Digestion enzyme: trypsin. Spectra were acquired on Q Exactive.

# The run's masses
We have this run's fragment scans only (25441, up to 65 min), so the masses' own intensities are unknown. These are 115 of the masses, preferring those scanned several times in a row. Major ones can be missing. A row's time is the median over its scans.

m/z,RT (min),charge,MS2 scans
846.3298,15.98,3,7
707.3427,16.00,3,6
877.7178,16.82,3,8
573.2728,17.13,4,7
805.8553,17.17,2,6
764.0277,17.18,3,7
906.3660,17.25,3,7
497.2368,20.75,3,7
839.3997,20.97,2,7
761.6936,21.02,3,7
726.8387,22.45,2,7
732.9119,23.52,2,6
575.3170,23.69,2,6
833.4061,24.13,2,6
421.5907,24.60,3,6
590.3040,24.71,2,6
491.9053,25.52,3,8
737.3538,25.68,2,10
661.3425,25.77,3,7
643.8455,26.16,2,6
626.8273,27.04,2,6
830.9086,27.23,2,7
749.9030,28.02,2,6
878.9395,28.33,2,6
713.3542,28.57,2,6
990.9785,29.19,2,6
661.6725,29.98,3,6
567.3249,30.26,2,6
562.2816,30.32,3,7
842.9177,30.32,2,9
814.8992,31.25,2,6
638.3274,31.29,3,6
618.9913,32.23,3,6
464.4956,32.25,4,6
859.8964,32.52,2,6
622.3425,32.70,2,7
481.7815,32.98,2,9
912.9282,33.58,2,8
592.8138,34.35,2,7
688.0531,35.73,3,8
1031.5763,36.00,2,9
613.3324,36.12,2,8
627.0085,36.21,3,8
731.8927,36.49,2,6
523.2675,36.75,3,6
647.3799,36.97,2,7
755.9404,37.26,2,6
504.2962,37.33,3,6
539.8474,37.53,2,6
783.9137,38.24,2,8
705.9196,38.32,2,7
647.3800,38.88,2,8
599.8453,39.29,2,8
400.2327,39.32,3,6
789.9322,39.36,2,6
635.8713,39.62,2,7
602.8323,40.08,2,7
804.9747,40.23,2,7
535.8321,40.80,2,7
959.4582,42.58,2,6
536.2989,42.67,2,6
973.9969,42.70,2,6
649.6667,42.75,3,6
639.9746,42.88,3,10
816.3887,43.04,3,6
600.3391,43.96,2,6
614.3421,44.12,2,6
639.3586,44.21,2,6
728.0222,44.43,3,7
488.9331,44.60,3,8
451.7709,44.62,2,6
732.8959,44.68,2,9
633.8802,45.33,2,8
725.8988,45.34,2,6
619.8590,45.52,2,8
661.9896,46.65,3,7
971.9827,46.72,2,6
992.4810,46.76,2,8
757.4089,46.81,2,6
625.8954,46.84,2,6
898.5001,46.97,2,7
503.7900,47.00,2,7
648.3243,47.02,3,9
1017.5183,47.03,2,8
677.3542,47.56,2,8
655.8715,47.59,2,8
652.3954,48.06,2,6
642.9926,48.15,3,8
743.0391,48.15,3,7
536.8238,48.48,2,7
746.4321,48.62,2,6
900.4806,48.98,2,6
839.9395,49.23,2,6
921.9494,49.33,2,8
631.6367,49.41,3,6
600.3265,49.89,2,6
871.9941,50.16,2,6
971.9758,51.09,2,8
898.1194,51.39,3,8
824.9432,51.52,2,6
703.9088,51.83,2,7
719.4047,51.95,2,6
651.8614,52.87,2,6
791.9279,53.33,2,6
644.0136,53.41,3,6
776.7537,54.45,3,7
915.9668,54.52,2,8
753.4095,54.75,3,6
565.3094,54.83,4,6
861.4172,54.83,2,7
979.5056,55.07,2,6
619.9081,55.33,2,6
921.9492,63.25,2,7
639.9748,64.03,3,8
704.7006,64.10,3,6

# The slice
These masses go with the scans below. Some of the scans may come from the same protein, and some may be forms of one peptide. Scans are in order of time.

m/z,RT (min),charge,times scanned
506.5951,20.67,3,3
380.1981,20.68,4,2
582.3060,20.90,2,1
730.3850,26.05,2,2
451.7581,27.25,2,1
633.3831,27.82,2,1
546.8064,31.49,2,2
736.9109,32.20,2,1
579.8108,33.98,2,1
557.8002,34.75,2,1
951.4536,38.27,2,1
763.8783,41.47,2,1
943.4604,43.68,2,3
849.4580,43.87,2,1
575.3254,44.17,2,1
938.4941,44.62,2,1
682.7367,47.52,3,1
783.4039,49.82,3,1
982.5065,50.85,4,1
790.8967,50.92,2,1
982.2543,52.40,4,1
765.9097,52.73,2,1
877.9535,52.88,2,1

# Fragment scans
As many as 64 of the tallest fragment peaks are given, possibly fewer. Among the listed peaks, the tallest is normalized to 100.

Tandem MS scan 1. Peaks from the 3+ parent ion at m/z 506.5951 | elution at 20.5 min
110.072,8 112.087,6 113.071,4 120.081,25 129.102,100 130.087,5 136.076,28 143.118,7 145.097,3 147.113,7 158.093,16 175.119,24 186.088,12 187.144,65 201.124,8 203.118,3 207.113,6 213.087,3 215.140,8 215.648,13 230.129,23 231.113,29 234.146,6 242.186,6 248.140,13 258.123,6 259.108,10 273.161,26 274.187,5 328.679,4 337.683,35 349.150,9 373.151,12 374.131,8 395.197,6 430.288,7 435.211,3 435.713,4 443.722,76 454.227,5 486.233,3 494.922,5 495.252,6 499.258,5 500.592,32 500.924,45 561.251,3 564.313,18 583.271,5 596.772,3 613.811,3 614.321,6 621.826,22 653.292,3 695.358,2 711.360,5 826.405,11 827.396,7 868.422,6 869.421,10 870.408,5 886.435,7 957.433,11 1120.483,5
Matched peaks: y1+ +R at 175.119; y2+ +V at 274.187; y3+ +R at 430.288; y3++ at 215.648; y4++ +D at 273.161; y5++ +E at 337.683; y6++ +D at 395.197; y7+ +P at 886.435; y7++ at 443.722; y9++ +LK at 564.313; y10++ +D at 621.826; y11++ +F at 695.358; y1-NH3+ at 158.093; y5-H2O++ at 328.679; y7-H2O+ at 868.422; y7-NH3++ at 435.211; y8-NH3++ at 499.258; b2-H2O+ at 258.123; b2-NH3+ at 259.108; b3-H2O+ at 373.151; b3-NH3+ at 374.131; b4-H2O+ at 486.233; b7-H2O+ at 826.405; b7-NH3+ at 827.396; a2+ at 248.140; parent-H2O+++ at 500.592; parent-NH3+++ at 500.924; int. PD at 213.087; int. LK at 242.186; imm. R-NH3 at 112.087; imm. F at 120.081
Sequence: QFDLKPDEDRVR [99%]

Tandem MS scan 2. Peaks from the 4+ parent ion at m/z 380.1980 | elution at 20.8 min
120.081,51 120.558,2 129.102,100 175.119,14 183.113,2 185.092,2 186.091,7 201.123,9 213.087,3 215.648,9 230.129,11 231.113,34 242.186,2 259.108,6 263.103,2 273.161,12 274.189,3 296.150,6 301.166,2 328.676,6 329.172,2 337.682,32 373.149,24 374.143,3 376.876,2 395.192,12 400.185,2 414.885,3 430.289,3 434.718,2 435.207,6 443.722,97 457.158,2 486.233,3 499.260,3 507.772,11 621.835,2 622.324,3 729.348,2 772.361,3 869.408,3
Same neutral mass as scan 1, in a different charge state and at about the same time. Shared peaks include that scan's y2+, y3+, y3++, y4++, y5++, y6++, y7++ and y10++.
Matched peaks: y1+ +R at 175.119; y2+ +V at 274.189; y3+ +R at 430.289; y3++ at 215.648; y4++ +D at 273.161; y5++ +E at 337.682; y6++ +D at 395.192; y7++ +P at 443.722; y7+++ at 296.150; y8++ +K at 507.772; y10++ +DL at 621.835; y10+++ at 414.885; y5-H2O++ at 328.676; y5-NH3++ at 329.172; y6-NH3+ at 772.361; y7-NH3+ at 869.408; y7-H2O++ at 434.718; y7-NH3++ at 435.207; y8-NH3++ at 499.260; b2-NH3+ at 259.108; b3-H2O+ at 373.149; b4-H2O+ at 486.233; int. PD-CO at 185.092; int. PD at 213.087; int. LK at 242.186; int. FD at 263.103; int. PDED at 457.158; imm. F at 120.081
Sequence: QFDLKPDEDRVR [99%]

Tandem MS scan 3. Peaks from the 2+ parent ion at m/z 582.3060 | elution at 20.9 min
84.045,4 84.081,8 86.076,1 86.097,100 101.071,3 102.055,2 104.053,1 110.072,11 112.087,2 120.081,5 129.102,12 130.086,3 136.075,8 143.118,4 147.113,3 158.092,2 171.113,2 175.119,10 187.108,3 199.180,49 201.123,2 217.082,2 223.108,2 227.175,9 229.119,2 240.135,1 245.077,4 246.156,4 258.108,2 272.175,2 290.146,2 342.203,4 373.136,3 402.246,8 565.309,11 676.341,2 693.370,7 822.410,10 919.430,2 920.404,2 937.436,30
Matched peaks: y1+ +R at 175.119; y2+ +A at 246.156; y4+ +GV at 402.246; y5+ +Y at 565.309; y6+ +Q at 693.370; y7+ +E at 822.410; y8+ +D at 937.436; b2+ +II at 227.175; b3+ +D at 342.203; y1-NH3+ at 158.092; y6-NH3+ at 676.341; y8-H2O+ at 919.430; y8-NH3+ at 920.404; a2+ at 199.180; int. VA-CO at 143.118; int. VA at 171.113; int. ID-CO at 201.123; int. DE-CO at 217.082; int. ID at 229.119; int. DE at 245.077; int. EQ at 258.108; int. DEQ at 373.136; imm. E-H2O at 84.045; imm. L/I at 86.097; imm. Q at 101.071; imm. E at 102.055; imm. R-NH3 at 112.087; imm. Y at 136.075
Sequence: IIDEQYGVAR [99%]

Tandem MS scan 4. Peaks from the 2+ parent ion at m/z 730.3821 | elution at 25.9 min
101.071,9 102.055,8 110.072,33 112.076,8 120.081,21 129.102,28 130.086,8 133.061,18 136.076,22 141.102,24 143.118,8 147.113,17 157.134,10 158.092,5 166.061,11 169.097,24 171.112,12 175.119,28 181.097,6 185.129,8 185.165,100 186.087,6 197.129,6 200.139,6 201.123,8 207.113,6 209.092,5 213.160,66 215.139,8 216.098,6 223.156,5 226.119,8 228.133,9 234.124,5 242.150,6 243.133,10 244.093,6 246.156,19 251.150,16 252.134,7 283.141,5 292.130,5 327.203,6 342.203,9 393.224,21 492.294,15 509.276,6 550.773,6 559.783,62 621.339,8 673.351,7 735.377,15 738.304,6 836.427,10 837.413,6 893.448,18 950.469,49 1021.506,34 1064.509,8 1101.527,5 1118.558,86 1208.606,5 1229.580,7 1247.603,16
Matched peaks: y1+ +R at 175.119; y2+ +A at 246.156; y3+ +F at 393.224; y4+ +V at 492.294; y5+ +E at 621.339; y6+ +N at 735.377; y7+ +T at 836.427; y8+ +G at 893.448; y9+ +G at 950.469; y10+ +A at 1021.506; y11+ +P at 1118.558; y11++ at 559.783; y12+ +E at 1247.603; b2+ +VI at 213.160; b3+ +E at 342.203; y1-NH3+ at 158.092; y11-NH3+ at 1101.527; y11-H2O++ at 550.773; y12-H2O+ at 1229.580; a2+ at 185.165; int. PA-CO at 141.102; int. PA at 169.097; int. AGG at 186.087; int. IE-CO at 215.139; int. TN at 216.098; int. PAG at 226.119; int. IE at 243.133; int. NE at 244.093; int. PAGG at 283.141; imm. E at 102.055; imm. F at 120.081
Sequence: VIEPAGGTNEVFAR [99%]

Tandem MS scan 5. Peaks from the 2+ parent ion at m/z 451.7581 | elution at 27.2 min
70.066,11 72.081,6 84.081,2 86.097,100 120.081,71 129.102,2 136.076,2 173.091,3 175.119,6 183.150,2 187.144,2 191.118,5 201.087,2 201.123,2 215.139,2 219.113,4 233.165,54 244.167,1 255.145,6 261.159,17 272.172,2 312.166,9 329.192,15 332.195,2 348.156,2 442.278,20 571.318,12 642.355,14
Matched peaks: y1+ +R at 175.119; y2+ +P at 272.172; y3+ +G at 329.192; y4+ +I at 442.278; y5+ +E at 571.318; y6+ +A at 642.355; b2+ +LF at 261.159; b3+ +A at 332.195; y2-NH3+ at 255.145; y3-NH3+ at 312.166; a2+ at 233.165; int. AE-CO at 173.091; int. FA-CO at 191.118; int. AE at 201.087; int. FA at 219.113; int. FAE at 348.156; imm. P at 70.066; imm. L/I at 86.097; imm. F at 120.081
Sequence: LFAEIGPR [99%]

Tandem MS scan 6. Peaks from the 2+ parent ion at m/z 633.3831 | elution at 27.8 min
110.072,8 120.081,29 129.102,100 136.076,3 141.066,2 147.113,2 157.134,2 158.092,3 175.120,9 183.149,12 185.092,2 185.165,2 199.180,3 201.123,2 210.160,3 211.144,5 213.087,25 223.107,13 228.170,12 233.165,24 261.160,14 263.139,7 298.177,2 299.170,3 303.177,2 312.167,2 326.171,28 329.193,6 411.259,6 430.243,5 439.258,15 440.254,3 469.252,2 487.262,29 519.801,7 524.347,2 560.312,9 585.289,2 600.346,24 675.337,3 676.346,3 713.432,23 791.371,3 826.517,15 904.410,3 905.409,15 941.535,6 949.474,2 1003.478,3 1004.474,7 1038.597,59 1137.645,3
Matched peaks: y1+ +R at 175.120; y3+ +PG at 329.193; y4+ +T at 430.243; y5+ +G at 487.262; y6+ +I at 600.346; y7+ +L at 713.432; y8+ +I at 826.517; y9+ +D at 941.535; y10+ +P at 1038.597; y10++ at 519.801; b2+ +KV at 228.170; b4+ +PD at 440.254; y1-NH3+ at 158.092; y3-NH3+ at 312.167; y5-H2O+ at 469.252; b2-H2O+ at 210.160; b2-NH3+ at 211.144; int. PDI at 326.171; int. PDIL at 439.258
Sequence: KVPDILIGTPGR [99%]
Likely co-fragmented peptide: FLVNDDGSLGAR, 2+, precursor 632.32. Ions: b2+ at 261.160; y3+ at 303.177; y6+ at 560.312; y9+ at 904.410; y10+ at 1003.478

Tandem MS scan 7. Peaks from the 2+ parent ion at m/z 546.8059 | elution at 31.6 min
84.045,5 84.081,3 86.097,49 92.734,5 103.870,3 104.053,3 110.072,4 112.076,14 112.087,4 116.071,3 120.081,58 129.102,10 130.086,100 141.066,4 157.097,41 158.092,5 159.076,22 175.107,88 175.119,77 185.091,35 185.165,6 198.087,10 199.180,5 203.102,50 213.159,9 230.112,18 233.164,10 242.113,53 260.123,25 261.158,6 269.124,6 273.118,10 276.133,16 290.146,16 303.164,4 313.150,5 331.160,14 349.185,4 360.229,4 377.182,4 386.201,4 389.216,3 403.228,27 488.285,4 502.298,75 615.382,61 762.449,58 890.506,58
Matched peaks: y1+ +R at 175.119; y2+ +D at 290.146; y3+ +I at 403.228; y4+ +V at 502.298; y5+ +I at 615.382; y6+ +F at 762.449; y8+ +GA at 890.506; b2+ +TT at 203.102; b3+ +G at 260.123; b4+ +A at 331.160; y1-NH3+ at 158.092; y2-NH3+ at 273.118; y3-NH3+ at 386.201; b2-H2O+ at 185.091; b3-H2O+ at 242.113; b4-H2O+ at 313.150; a2+ at 175.107; a4+ at 303.164; int. TG-H2O at 141.066; int. TG at 159.076; int. IV-CO at 185.165; int. IV at 213.159; int. TGA at 230.112; int. FI-CO at 233.164; int. FI at 261.158; int. GAF at 276.133; int. FIV at 360.229; int. TGAF at 377.182; int. GAFI at 389.216; imm. L/I at 86.097; imm. R-NH3 at 112.087; imm. F at 120.081
Sequence: TTGAFIVIDR [99%]

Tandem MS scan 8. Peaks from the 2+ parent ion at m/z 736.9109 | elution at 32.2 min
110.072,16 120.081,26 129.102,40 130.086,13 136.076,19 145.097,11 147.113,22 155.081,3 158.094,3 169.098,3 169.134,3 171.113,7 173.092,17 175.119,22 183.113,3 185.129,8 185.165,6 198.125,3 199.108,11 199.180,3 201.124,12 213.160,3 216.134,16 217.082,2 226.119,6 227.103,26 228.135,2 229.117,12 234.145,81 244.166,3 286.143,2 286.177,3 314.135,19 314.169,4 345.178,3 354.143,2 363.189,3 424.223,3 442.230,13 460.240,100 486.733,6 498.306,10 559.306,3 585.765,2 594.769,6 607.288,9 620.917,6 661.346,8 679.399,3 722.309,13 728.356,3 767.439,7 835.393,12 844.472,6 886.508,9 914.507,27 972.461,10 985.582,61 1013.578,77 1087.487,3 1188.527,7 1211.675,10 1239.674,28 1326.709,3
Matched peaks: y1+ +K at 147.113; y2+ +S at 234.145; y3+ +E at 363.189; y4+ +P at 460.240; y5+ +V at 559.306; y12++ at 679.399; b2+ +DL at 229.117; b4+ +LR at 498.306; b7+ +PAT at 767.439; b8+ +F at 914.507; b9+ +V at 1013.578; b11+ +PE at 1239.674; b12+ +S at 1326.709; y1-H2O+ at 129.102; y1-NH3+ at 130.086; y2-H2O+ at 216.134; y3-H2O+ at 345.178; y4-H2O+ at 442.230; a2+ at 201.124; a9+ at 985.582; a11+ at 1211.675; int. AT-CO at 145.097; int. AT-H2O at 155.081; int. PA at 169.098; int. AT at 173.092; int. PE-CO at 199.108; int. ES at 217.082; int. PE at 227.103; int. PES at 314.135; imm. F at 120.081
Sequence: DLLRPATFVPESK [99%]

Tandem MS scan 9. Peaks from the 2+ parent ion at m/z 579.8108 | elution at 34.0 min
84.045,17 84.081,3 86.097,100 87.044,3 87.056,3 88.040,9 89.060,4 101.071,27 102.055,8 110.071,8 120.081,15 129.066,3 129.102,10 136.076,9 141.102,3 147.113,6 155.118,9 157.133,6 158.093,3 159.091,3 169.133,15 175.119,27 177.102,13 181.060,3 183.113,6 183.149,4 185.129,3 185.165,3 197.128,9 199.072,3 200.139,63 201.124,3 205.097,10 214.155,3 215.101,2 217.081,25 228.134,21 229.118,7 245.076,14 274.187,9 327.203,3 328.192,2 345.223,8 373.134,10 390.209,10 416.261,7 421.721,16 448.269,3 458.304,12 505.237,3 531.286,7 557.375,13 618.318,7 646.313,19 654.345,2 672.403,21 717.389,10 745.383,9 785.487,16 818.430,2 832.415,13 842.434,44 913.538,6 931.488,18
Matched peaks: y1+ +R at 175.119; y3+ +SQ at 390.209; y4+ +D at 505.237; y5+ +L at 618.318; y6+ +V at 717.389; y7+ +D at 832.415; y8+ +V at 931.488; b2+ +NI at 228.134; b3+ +V at 327.203; y1-NH3+ at 158.093; a1+ at 87.056; a2+ at 200.139; imm. Q-NH3 at 84.045; imm. L/I at 86.097; imm. D at 88.040; imm. Q at 101.071
Sequence: NIVDVLDSQR [99%]

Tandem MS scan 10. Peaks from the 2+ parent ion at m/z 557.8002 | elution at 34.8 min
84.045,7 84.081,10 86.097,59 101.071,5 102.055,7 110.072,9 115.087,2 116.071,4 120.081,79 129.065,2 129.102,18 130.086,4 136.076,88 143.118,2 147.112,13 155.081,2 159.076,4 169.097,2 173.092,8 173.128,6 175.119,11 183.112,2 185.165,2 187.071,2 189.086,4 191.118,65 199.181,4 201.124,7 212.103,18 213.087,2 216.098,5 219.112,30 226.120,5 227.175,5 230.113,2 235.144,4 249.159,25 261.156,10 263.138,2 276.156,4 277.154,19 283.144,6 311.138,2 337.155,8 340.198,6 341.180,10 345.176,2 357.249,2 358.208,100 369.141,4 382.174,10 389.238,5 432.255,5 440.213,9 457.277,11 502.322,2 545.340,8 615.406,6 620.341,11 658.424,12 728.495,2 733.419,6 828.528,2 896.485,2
Matched peaks: y1+ +K at 147.112; y2+ +N at 261.156; y3+ +P at 358.208; y4+ +V at 457.277; y5+ +Y at 620.341; y6+ +L at 733.419; y7+ +Y at 896.485; b2+ +AF at 219.112; b3+ +Y at 382.174; y1-H2O+ at 129.102; y1-NH3+ at 130.086; y3-H2O+ at 340.198; y3-NH3+ at 341.180; a2+ at 191.118; int. PN at 212.103; int. YV-CO at 235.144; int. YL-CO at 249.159; int. YV at 263.138; int. YL at 277.154; int. FY-CO at 283.144; int. FY at 311.138; imm. K-NH3 at 84.081; imm. L/I at 86.097; imm. F at 120.081; imm. Y at 136.076
Sequence: AFYLYVPNK [99%]

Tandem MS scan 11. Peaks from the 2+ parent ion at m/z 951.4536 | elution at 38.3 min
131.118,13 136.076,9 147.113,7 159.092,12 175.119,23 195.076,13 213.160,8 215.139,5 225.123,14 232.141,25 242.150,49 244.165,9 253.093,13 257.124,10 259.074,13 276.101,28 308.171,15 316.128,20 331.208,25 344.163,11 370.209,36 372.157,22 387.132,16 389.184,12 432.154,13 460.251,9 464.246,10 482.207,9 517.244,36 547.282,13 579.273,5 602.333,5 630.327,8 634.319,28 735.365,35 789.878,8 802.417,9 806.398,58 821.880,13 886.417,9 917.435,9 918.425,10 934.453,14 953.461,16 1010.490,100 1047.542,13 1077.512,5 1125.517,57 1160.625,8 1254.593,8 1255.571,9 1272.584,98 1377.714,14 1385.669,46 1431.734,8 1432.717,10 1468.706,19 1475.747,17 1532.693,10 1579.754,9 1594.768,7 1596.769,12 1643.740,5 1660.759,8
Matched peaks: none
Sequence: unidentified

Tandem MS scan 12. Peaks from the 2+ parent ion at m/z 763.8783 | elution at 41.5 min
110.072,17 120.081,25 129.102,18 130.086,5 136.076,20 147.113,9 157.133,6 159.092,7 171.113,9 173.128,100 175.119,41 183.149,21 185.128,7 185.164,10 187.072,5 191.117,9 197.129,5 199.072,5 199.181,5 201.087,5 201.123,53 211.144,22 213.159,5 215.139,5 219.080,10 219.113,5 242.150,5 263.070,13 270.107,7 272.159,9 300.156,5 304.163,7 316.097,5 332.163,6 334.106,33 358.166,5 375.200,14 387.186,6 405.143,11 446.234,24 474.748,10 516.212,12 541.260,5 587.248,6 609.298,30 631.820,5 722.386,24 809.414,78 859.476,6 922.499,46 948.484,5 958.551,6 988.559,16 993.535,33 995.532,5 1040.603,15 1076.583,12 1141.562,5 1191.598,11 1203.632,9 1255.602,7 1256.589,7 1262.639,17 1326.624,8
Matched peaks: y1+ +R at 175.119; y2+ +E at 304.163; y3+ +A at 375.200; y4+ +A at 446.234; y5+ +Y at 609.298; y6+ +L at 722.386; y7+ +S at 809.414; y8+ +L at 922.499; y9+ +A at 993.535; y11+ +DM(+15.99) at 1255.602; y12+ +A at 1326.624; b2+ +SI at 201.123; b3+ +A at 272.159; b4+ +D at 387.186; y3-NH3+ at 358.166; y11-CH4SO+ at 1191.598; y12-CH4SO+ at 1262.639; b5-H2O+ at 516.212; b6-CH4SO+ at 541.260; b6-H2O+ at 587.248; a2+ at 173.128; int. IA-CO at 157.133; int. IA at 185.128; int. AD at 187.072; int. AE at 201.087; int. M(+15.99)A at 219.080; int. DM(+15.99) at 263.070; int. IAD at 300.156; int. M(+15.99)AL at 332.163; int. ADM(+15.99) at 334.106; int. ADM(+15.99)A at 405.143; imm. Y at 136.076
Sequence: SIADM(+15.99)ALSLYAAER [99%]

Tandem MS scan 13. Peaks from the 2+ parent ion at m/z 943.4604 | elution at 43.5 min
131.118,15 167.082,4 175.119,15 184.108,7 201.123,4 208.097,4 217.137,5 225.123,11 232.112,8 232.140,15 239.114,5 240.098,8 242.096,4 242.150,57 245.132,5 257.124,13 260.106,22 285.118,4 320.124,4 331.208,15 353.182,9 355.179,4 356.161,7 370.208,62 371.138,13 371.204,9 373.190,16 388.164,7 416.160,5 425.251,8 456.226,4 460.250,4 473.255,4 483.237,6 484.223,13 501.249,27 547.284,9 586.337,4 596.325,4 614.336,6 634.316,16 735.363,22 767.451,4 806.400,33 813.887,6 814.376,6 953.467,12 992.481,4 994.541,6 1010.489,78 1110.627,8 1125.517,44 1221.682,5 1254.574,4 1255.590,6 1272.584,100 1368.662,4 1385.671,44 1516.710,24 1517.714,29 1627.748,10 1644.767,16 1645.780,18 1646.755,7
Matched peaks: none
Sequence: no confident match

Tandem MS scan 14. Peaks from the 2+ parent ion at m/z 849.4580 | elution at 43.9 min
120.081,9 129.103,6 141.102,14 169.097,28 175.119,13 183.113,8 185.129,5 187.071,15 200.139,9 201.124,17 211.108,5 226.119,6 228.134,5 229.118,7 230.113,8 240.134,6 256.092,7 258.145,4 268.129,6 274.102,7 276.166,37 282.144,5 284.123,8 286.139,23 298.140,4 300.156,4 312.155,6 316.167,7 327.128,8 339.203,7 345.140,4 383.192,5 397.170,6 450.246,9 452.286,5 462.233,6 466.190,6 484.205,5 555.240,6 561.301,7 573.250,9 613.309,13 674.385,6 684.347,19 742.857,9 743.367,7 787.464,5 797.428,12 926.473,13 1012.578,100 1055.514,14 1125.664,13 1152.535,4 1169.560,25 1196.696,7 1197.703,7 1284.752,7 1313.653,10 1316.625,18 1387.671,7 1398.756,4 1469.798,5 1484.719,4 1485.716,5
Matched peaks: y1+ +R at 175.119; y2+ +T at 276.166; y4+ +AD at 462.233; y5+ +V at 561.301; y6+ +L at 674.385; y7+ +L at 787.464; y9+ +PQ at 1012.578; y10+ +L at 1125.664; y11+ +A at 1196.696; y13+ +DS at 1398.756; y14+ +A at 1469.798; b2+ +EV at 229.118; b3+ +A at 300.156; b6+ +DSA at 573.250; b2-H2O+ at 211.108; b3-H2O+ at 282.144; b4-H2O+ at 397.170; b5-H2O+ at 484.205; b6-H2O+ at 555.240; a2+ at 201.124; int. ADS-H2O at 256.092; int. ADS at 274.102; int. VAD at 286.139; int. LPQ at 339.203; int. ADSA at 345.140; int. LPQL at 452.286; y11+ isotope at 1197.703
Sequence: EVADSALPQLLVADTR [99%]

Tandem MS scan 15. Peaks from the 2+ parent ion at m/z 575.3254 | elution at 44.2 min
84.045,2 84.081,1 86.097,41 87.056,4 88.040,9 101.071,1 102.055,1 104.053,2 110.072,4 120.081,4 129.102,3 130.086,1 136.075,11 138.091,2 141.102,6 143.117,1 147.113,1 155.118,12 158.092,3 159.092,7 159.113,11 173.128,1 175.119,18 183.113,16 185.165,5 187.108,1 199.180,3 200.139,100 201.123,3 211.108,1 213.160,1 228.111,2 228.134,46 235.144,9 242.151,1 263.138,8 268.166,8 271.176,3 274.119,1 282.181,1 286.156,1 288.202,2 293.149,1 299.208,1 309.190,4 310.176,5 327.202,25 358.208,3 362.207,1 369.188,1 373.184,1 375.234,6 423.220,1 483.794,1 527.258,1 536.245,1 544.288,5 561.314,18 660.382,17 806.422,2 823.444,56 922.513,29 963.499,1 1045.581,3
Matched peaks: y1+ +R at 175.119; y2+ +L at 288.202; y3+ +S at 375.234; y4+ +W at 561.314; y5+ +V at 660.382; y6+ +Y at 823.444; y7+ +V at 922.513; b2+ +NL at 228.134; b3+ +V at 327.202; y1-NH3+ at 158.092; y2-NH3+ at 271.176; y3-NH3+ at 358.208; y4-NH3+ at 544.288; y6-NH3+ at 806.422; b2-NH3+ at 211.108; b3-H2O+ at 309.190; b3-NH3+ at 310.176; a1+ at 87.056; a2+ at 200.139; a3+ at 299.208; int. SL-CO at 173.128; int. SL-H2O at 183.113; int. LV-CO at 185.165; int. SL at 201.123; int. LV at 213.160; int. VY-CO at 235.144; int. VY at 263.138; int. WS at 274.119; int. VW at 286.156; int. VYV at 362.207; int. VWS at 373.184; imm. L/I at 86.097; imm. Y at 136.075; imm. W at 159.092
Sequence: NLVYVWSLR [99%]

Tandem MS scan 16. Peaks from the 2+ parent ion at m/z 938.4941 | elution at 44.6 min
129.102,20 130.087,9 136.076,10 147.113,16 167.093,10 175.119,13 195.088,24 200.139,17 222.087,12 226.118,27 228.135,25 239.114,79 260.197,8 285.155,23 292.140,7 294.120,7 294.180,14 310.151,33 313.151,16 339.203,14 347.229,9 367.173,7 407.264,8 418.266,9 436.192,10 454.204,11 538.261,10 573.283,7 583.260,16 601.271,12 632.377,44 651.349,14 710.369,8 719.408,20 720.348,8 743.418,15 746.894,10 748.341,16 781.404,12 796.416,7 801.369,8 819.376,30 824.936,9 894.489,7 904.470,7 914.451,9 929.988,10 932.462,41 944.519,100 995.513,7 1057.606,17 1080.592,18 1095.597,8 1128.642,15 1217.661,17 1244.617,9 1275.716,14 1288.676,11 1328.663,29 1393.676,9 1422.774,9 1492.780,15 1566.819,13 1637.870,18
Matched peaks: y1+ +K at 147.113; y2+ +F at 294.180; y3+ +L at 407.264; y5+ +PQ at 632.377; y6+ +S at 719.408; y8+ +PQ at 944.519; y9+ +L at 1057.606; y10+ +A at 1128.642; y11+ +F at 1275.716; y12+ +F at 1422.774; y14+ +GS at 1566.819; y15+ +A at 1637.870; b2+ +TH at 239.114; b3+ +A at 310.151; b4+ +G at 367.173; b5+ +S at 454.204; b6+ +F at 601.271; b7+ +F at 748.341; b8+ +A at 819.376; b9+ +L at 932.462; b12+ +PQS at 1244.617; y1-H2O+ at 129.102; y1-NH3+ at 130.087; y13-NH3+ at 1492.780; y13-NH3++ at 746.894; b3-H2O+ at 292.140; b5-H2O+ at 436.192; b6-H2O+ at 583.260; b8-H2O+ at 801.369; b9-H2O+ at 914.451; a7+ at 720.348; a9+ at 904.470; int. PQ at 226.118; int. PQS at 313.151; int. LPQ at 339.203; int. PQSPQ at 538.261; int. PQSPQL at 651.349
Sequence: THAGSFFALPQSPQLFK [99%]
Likely co-fragmented peptide: NLGVGFAHSVIAYEASLK, 2+, precursor 938.50. Ions: b2+ at 228.135; y2+ at 260.197; b3+ at 285.155; y3+ at 347.229; y4+ at 418.266; y6+ at 710.369; y7+ at 781.404; y8+ at 894.489; y10+ at 1080.592; b11+ at 1095.597

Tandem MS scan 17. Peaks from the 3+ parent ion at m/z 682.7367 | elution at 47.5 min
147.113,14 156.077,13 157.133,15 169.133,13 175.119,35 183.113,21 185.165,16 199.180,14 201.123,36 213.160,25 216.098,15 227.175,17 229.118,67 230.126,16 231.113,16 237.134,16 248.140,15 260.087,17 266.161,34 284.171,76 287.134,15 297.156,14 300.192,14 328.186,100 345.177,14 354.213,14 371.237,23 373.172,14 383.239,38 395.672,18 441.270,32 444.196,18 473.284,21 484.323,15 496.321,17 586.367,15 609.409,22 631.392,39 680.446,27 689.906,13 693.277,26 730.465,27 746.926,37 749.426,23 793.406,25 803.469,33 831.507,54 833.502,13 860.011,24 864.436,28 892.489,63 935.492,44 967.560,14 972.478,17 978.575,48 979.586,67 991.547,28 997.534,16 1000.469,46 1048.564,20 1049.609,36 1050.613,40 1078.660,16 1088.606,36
Matched peaks: y1+ +K at 147.113; y2+ +H at 284.171; y3+ +V at 383.239; y4+ +I at 496.321; y5+ +L at 609.409; y6+ +A at 680.446; y9+ +DAL at 979.586; y10+ +V at 1078.660; y13++ +GDK at 689.906; y14++ +N at 746.926; y15++ +I at 803.469; y16++ +L at 860.011; b2+ +LD at 229.118; b3+ +V at 328.186; b4+ +L at 441.270; y2-H2O+ at 266.161; a2+ at 201.123; a3+ at 300.192
Sequence: LDVLINGDKVDALALIVHK [99%]

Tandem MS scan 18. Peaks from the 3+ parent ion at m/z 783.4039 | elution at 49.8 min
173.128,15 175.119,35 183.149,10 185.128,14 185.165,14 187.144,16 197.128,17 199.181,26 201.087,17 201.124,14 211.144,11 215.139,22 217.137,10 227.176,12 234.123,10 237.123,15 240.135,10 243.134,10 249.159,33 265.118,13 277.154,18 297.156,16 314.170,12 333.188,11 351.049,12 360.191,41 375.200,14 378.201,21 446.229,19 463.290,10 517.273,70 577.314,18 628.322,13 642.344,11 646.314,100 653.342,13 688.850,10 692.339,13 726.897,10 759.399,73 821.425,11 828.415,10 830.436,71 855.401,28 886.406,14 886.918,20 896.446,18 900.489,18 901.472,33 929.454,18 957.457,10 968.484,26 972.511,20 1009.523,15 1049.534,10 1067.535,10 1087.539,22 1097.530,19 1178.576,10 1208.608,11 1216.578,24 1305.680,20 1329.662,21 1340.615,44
Matched peaks: y1+ +R at 175.119; y3+ +AE at 375.200; y5+ +AA at 517.273; y6+ +E at 646.314; y7+ +I at 759.399; y8+ +A at 830.436; y9+ +A at 901.472; y11+ +EG at 1087.539; y12+ +E at 1216.578; y13+ +L at 1329.662; y18++ at 929.454; y20++ +YL at 1067.535; b2+ +LT at 215.139; b3+ +Y at 378.201; b2-H2O+ at 197.128; b3-H2O+ at 360.191; a2+ at 187.144; int. LA at 185.128; int. AE at 201.087; int. TY-CO at 237.123; int. LE at 243.134; int. YL-CO at 249.159; int. TY at 265.118; int. YL at 277.154; int. LAE at 314.170
Sequence: LTYLAEAEKLEEGAAIEAAAER [99%]

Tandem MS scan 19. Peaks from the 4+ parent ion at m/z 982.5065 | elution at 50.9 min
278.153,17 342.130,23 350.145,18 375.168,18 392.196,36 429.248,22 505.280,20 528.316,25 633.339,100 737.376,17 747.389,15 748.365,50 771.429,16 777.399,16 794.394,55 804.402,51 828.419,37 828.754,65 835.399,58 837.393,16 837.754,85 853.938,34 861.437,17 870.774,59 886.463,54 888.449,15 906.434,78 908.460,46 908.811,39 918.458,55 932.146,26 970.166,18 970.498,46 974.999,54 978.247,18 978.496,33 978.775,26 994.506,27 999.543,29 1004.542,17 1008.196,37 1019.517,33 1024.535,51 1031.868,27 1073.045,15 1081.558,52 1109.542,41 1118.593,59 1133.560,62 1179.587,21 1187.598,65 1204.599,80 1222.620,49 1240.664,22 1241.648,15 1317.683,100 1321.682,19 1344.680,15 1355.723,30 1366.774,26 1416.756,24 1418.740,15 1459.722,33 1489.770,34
Matched peaks: y2+ +MK at 278.153; y3+ +N at 392.196; y4+ +L at 505.280; y6+ +GA at 633.339; y7+ +N(+0.98) at 748.365; y8+ +S at 835.399; y9+ +A at 906.434; y10+ +L at 1019.517; y11+ +N at 1133.560; y12+ +A at 1204.599; y13+ +I at 1317.683; y14+ +V at 1416.756; b5+ at 429.248; b6+ +V at 528.316; b9+ +TAA at 771.429; b10+ +D at 886.463; b11+ +I at 999.543; b14+ +QLD at 1355.723; b16++ +HD at 804.402; b17++ +V at 853.938; b18++ +E at 918.458; b19++ +I at 974.999; b20++ +V at 1024.535; b21++ +N at 1081.558; b23++ +PD at 1187.598; b24+++ +H at 837.754; b25+++ +V at 870.774; b27+++ +IA at 932.146; b28+++ +N at 970.166; y3-NH3+ at 375.168; b21-NH3++ at 1073.045; parent-NH3++++ at 978.247; int. PDH at 350.145; b28+++ isotope at 970.498; parent-NH3++++ isotope at 978.496
Sequence: KGSGVVTAADIQLDHDVEIVNPDHVIANLASN(+0.98)GALNMK [98%]

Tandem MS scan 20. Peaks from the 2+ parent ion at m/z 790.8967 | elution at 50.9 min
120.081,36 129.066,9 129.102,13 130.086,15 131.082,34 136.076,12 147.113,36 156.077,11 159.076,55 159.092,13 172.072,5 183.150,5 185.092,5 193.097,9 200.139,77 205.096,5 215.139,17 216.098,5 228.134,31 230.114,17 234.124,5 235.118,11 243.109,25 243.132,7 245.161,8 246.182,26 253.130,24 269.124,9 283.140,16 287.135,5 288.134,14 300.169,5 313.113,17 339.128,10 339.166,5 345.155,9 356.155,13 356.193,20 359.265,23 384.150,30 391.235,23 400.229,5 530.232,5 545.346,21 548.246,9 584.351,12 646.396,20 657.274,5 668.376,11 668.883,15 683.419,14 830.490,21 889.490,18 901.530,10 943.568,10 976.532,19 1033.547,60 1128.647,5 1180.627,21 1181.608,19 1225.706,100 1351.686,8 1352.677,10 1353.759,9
Matched peaks: y1+ +K at 147.113; y2+ +V at 246.182; y3+ +L at 359.265; y4+ +W at 545.346; y5+ +T at 646.396; y7+ +GW at 889.490; y8+ +S at 976.532; y9+ +G at 1033.547; y10+ +F at 1180.627; y12+ +GN at 1351.686; b2+ +SA at 159.076; b3+ +A at 230.114; b4+ +G at 287.135; b6+ +NF at 548.246; y1-H2O+ at 129.102; y1-NH3+ at 130.086; b4-H2O+ at 269.124; b5-NH3+ at 384.150; b6-H2O+ at 530.232; a2+ at 131.082; int. AG at 129.066; int. GN at 172.072; int. FG at 205.096; int. AGN at 243.109; int. WT at 288.134; int. WL at 300.169; int. GWT at 345.155; imm. F at 120.081; imm. W at 159.092
Sequence: SAAGNFGSGWTWLVK [99%]

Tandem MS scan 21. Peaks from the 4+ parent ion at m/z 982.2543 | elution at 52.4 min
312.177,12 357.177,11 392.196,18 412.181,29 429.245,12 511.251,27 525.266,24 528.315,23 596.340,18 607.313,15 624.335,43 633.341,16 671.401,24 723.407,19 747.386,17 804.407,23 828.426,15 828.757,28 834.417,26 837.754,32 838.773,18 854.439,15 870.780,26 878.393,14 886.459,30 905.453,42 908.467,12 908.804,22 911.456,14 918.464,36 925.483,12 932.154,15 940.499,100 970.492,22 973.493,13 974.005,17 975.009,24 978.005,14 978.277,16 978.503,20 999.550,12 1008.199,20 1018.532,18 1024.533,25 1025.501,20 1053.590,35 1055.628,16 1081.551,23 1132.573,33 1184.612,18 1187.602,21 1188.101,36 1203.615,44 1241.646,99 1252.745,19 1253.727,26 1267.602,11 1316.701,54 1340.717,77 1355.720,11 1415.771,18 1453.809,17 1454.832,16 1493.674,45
Relative to scan 19, the neutral mass is about 1.01 Da lighter. Shared peaks include that scan's b20++, b21++, b23++, b24+++, b25+++, b27+++, y3+ and y6+. Shifted by that mass: that scan's y11+ to 1132.573, y12+ to 1203.615, y13+ to 1316.701, y14+ to 1415.771.
Matched peaks: y3+ +NMK at 392.196; y6+ +GAL at 633.341; y7+ +N at 747.386; y8+ +S at 834.417; y9+ +A at 905.453; y10+ +L at 1018.532; y11+ +N at 1132.573; y12+ +A at 1203.615; y13+ +I at 1316.701; y14+ +V at 1415.771; b5+ at 429.245; b6+ +V at 528.315; b10+ at 886.459; b11+ +I at 999.550; b14+ +QLD at 1355.720; b16++ +HD at 804.407; b18++ +VE at 918.464; b19++ +I at 975.009; b20++ +V at 1024.533; b21++ +N at 1081.551; b23++ +PD at 1187.602; b24+++ +H at 837.754; b25+++ +V at 870.780; b26+++ +I at 908.467; b27+++ +A at 932.154; parent-NH3++++ at 978.005; int. DIQ at 357.177; b26+++ isotope at 908.804; b23++ isotope at 1188.101
Sequence: KGSGVVTAADIQLDHDVEIVNPDHVIANLASNGALNMK [99%]

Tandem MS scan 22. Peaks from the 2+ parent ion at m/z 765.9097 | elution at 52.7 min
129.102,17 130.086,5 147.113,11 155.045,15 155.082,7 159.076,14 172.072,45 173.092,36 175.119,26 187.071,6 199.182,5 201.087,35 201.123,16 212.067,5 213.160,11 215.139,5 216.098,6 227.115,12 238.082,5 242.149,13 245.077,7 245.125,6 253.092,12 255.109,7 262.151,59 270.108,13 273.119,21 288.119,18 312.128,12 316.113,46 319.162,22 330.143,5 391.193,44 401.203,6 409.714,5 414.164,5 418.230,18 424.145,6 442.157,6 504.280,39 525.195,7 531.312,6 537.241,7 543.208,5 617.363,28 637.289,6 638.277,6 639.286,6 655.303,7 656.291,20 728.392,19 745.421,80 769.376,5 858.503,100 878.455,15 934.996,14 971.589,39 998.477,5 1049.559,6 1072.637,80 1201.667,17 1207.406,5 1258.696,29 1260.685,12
Matched peaks: y1+ +R at 175.119; y2+ +S at 262.151; y3+ +E at 391.193; y4+ +L at 504.280; y5+ +L at 617.363; y6+ +Q at 745.421; y7+ +I at 858.503; y8+ +L at 971.589; y9+ +T at 1072.637; y11+ +GE at 1258.696; b2+ +GN at 172.072; b3+ +T at 273.119; b4+ +G at 330.143; y6-NH3+ at 728.392; b2-NH3+ at 155.045; b3-H2O+ at 255.109; b4-H2O+ at 312.128; b5-NH3+ at 442.157; b6-NH3+ at 543.208; b7-H2O+ at 655.303; b7-NH3+ at 656.291; b8-NH3+ at 769.376; a3+ at 245.125; int. TG at 159.076; int. GE at 187.071; int. TL at 215.139; int. NT at 216.098; int. IQ at 242.149; int. TGE-H2O at 270.108; int. TGE at 288.119; int. GETL at 401.203
Sequence: GNTGETLIQLLESR [99%]

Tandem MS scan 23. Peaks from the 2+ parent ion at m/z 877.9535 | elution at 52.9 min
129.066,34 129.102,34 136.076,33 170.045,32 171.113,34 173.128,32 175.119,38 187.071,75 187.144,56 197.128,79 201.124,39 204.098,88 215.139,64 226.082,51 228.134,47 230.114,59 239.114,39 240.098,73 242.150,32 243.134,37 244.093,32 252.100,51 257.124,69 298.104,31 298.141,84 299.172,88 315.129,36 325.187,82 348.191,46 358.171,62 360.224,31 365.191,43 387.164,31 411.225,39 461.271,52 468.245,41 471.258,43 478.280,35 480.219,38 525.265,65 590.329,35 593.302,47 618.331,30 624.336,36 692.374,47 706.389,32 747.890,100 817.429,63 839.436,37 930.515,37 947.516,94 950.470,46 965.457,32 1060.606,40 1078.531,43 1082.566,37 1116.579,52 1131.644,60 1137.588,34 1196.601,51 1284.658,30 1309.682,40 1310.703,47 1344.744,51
Matched peaks: y2+ +NA at 204.098; y10+ at 1137.588; y11+ +F at 1284.658; b2+ +LT at 215.139; b4+ +QQ at 471.258; b5+ +F at 618.331; b9+ at 1082.566; b10+ +N at 1196.601; b11+ +L at 1309.682; y2-NH3+ at 187.071; y3-H2O+ at 315.129; b2-H2O+ at 197.128; b3-H2O+ at 325.187; a2+ at 187.144; a5+ at 590.329; int. TQQ at 358.171; int. LHN at 365.191; int. LHNL at 478.280; int. DLHN at 480.219
Sequence: LTQQFVDLHNLLENA [99%]

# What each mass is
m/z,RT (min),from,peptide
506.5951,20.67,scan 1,QFDLKPDEDRVR
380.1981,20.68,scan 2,QFDLKPDEDRVR
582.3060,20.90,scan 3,IIDEQYGVAR
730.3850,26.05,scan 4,VIEPAGGTNEVFAR
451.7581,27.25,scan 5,LFAEIGPR
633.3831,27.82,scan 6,KVPDILIGTPGR
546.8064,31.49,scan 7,TTGAFIVIDR
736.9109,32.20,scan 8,DLLRPATFVPESK
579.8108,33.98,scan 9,NIVDVLDSQR
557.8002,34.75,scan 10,AFYLYVPNK
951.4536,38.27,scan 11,not assigned
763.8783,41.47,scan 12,SIADM(+15.99)ALSLYAAER
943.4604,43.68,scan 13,not assigned
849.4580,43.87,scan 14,EVADSALPQLLVADTR
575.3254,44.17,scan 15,NLVYVWSLR
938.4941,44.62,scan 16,THAGSFFALPQSPQLFK
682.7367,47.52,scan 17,LDVLINGDKVDALALIVHK
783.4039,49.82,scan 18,LTYLAEAEKLEEGAAIEAAAER
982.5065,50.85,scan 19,KGSGVVTAADIQLDHDVEIVNPDHVIANLASN(+0.98)GALNMK
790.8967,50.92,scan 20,SAAGNFGSGWTWLVK
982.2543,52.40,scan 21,KGSGVVTAADIQLDHDVEIVNPDHVIANLASNGALNMK
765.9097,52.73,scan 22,GNTGETLIQLLESR
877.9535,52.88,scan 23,LTQQFVDLHNLLENA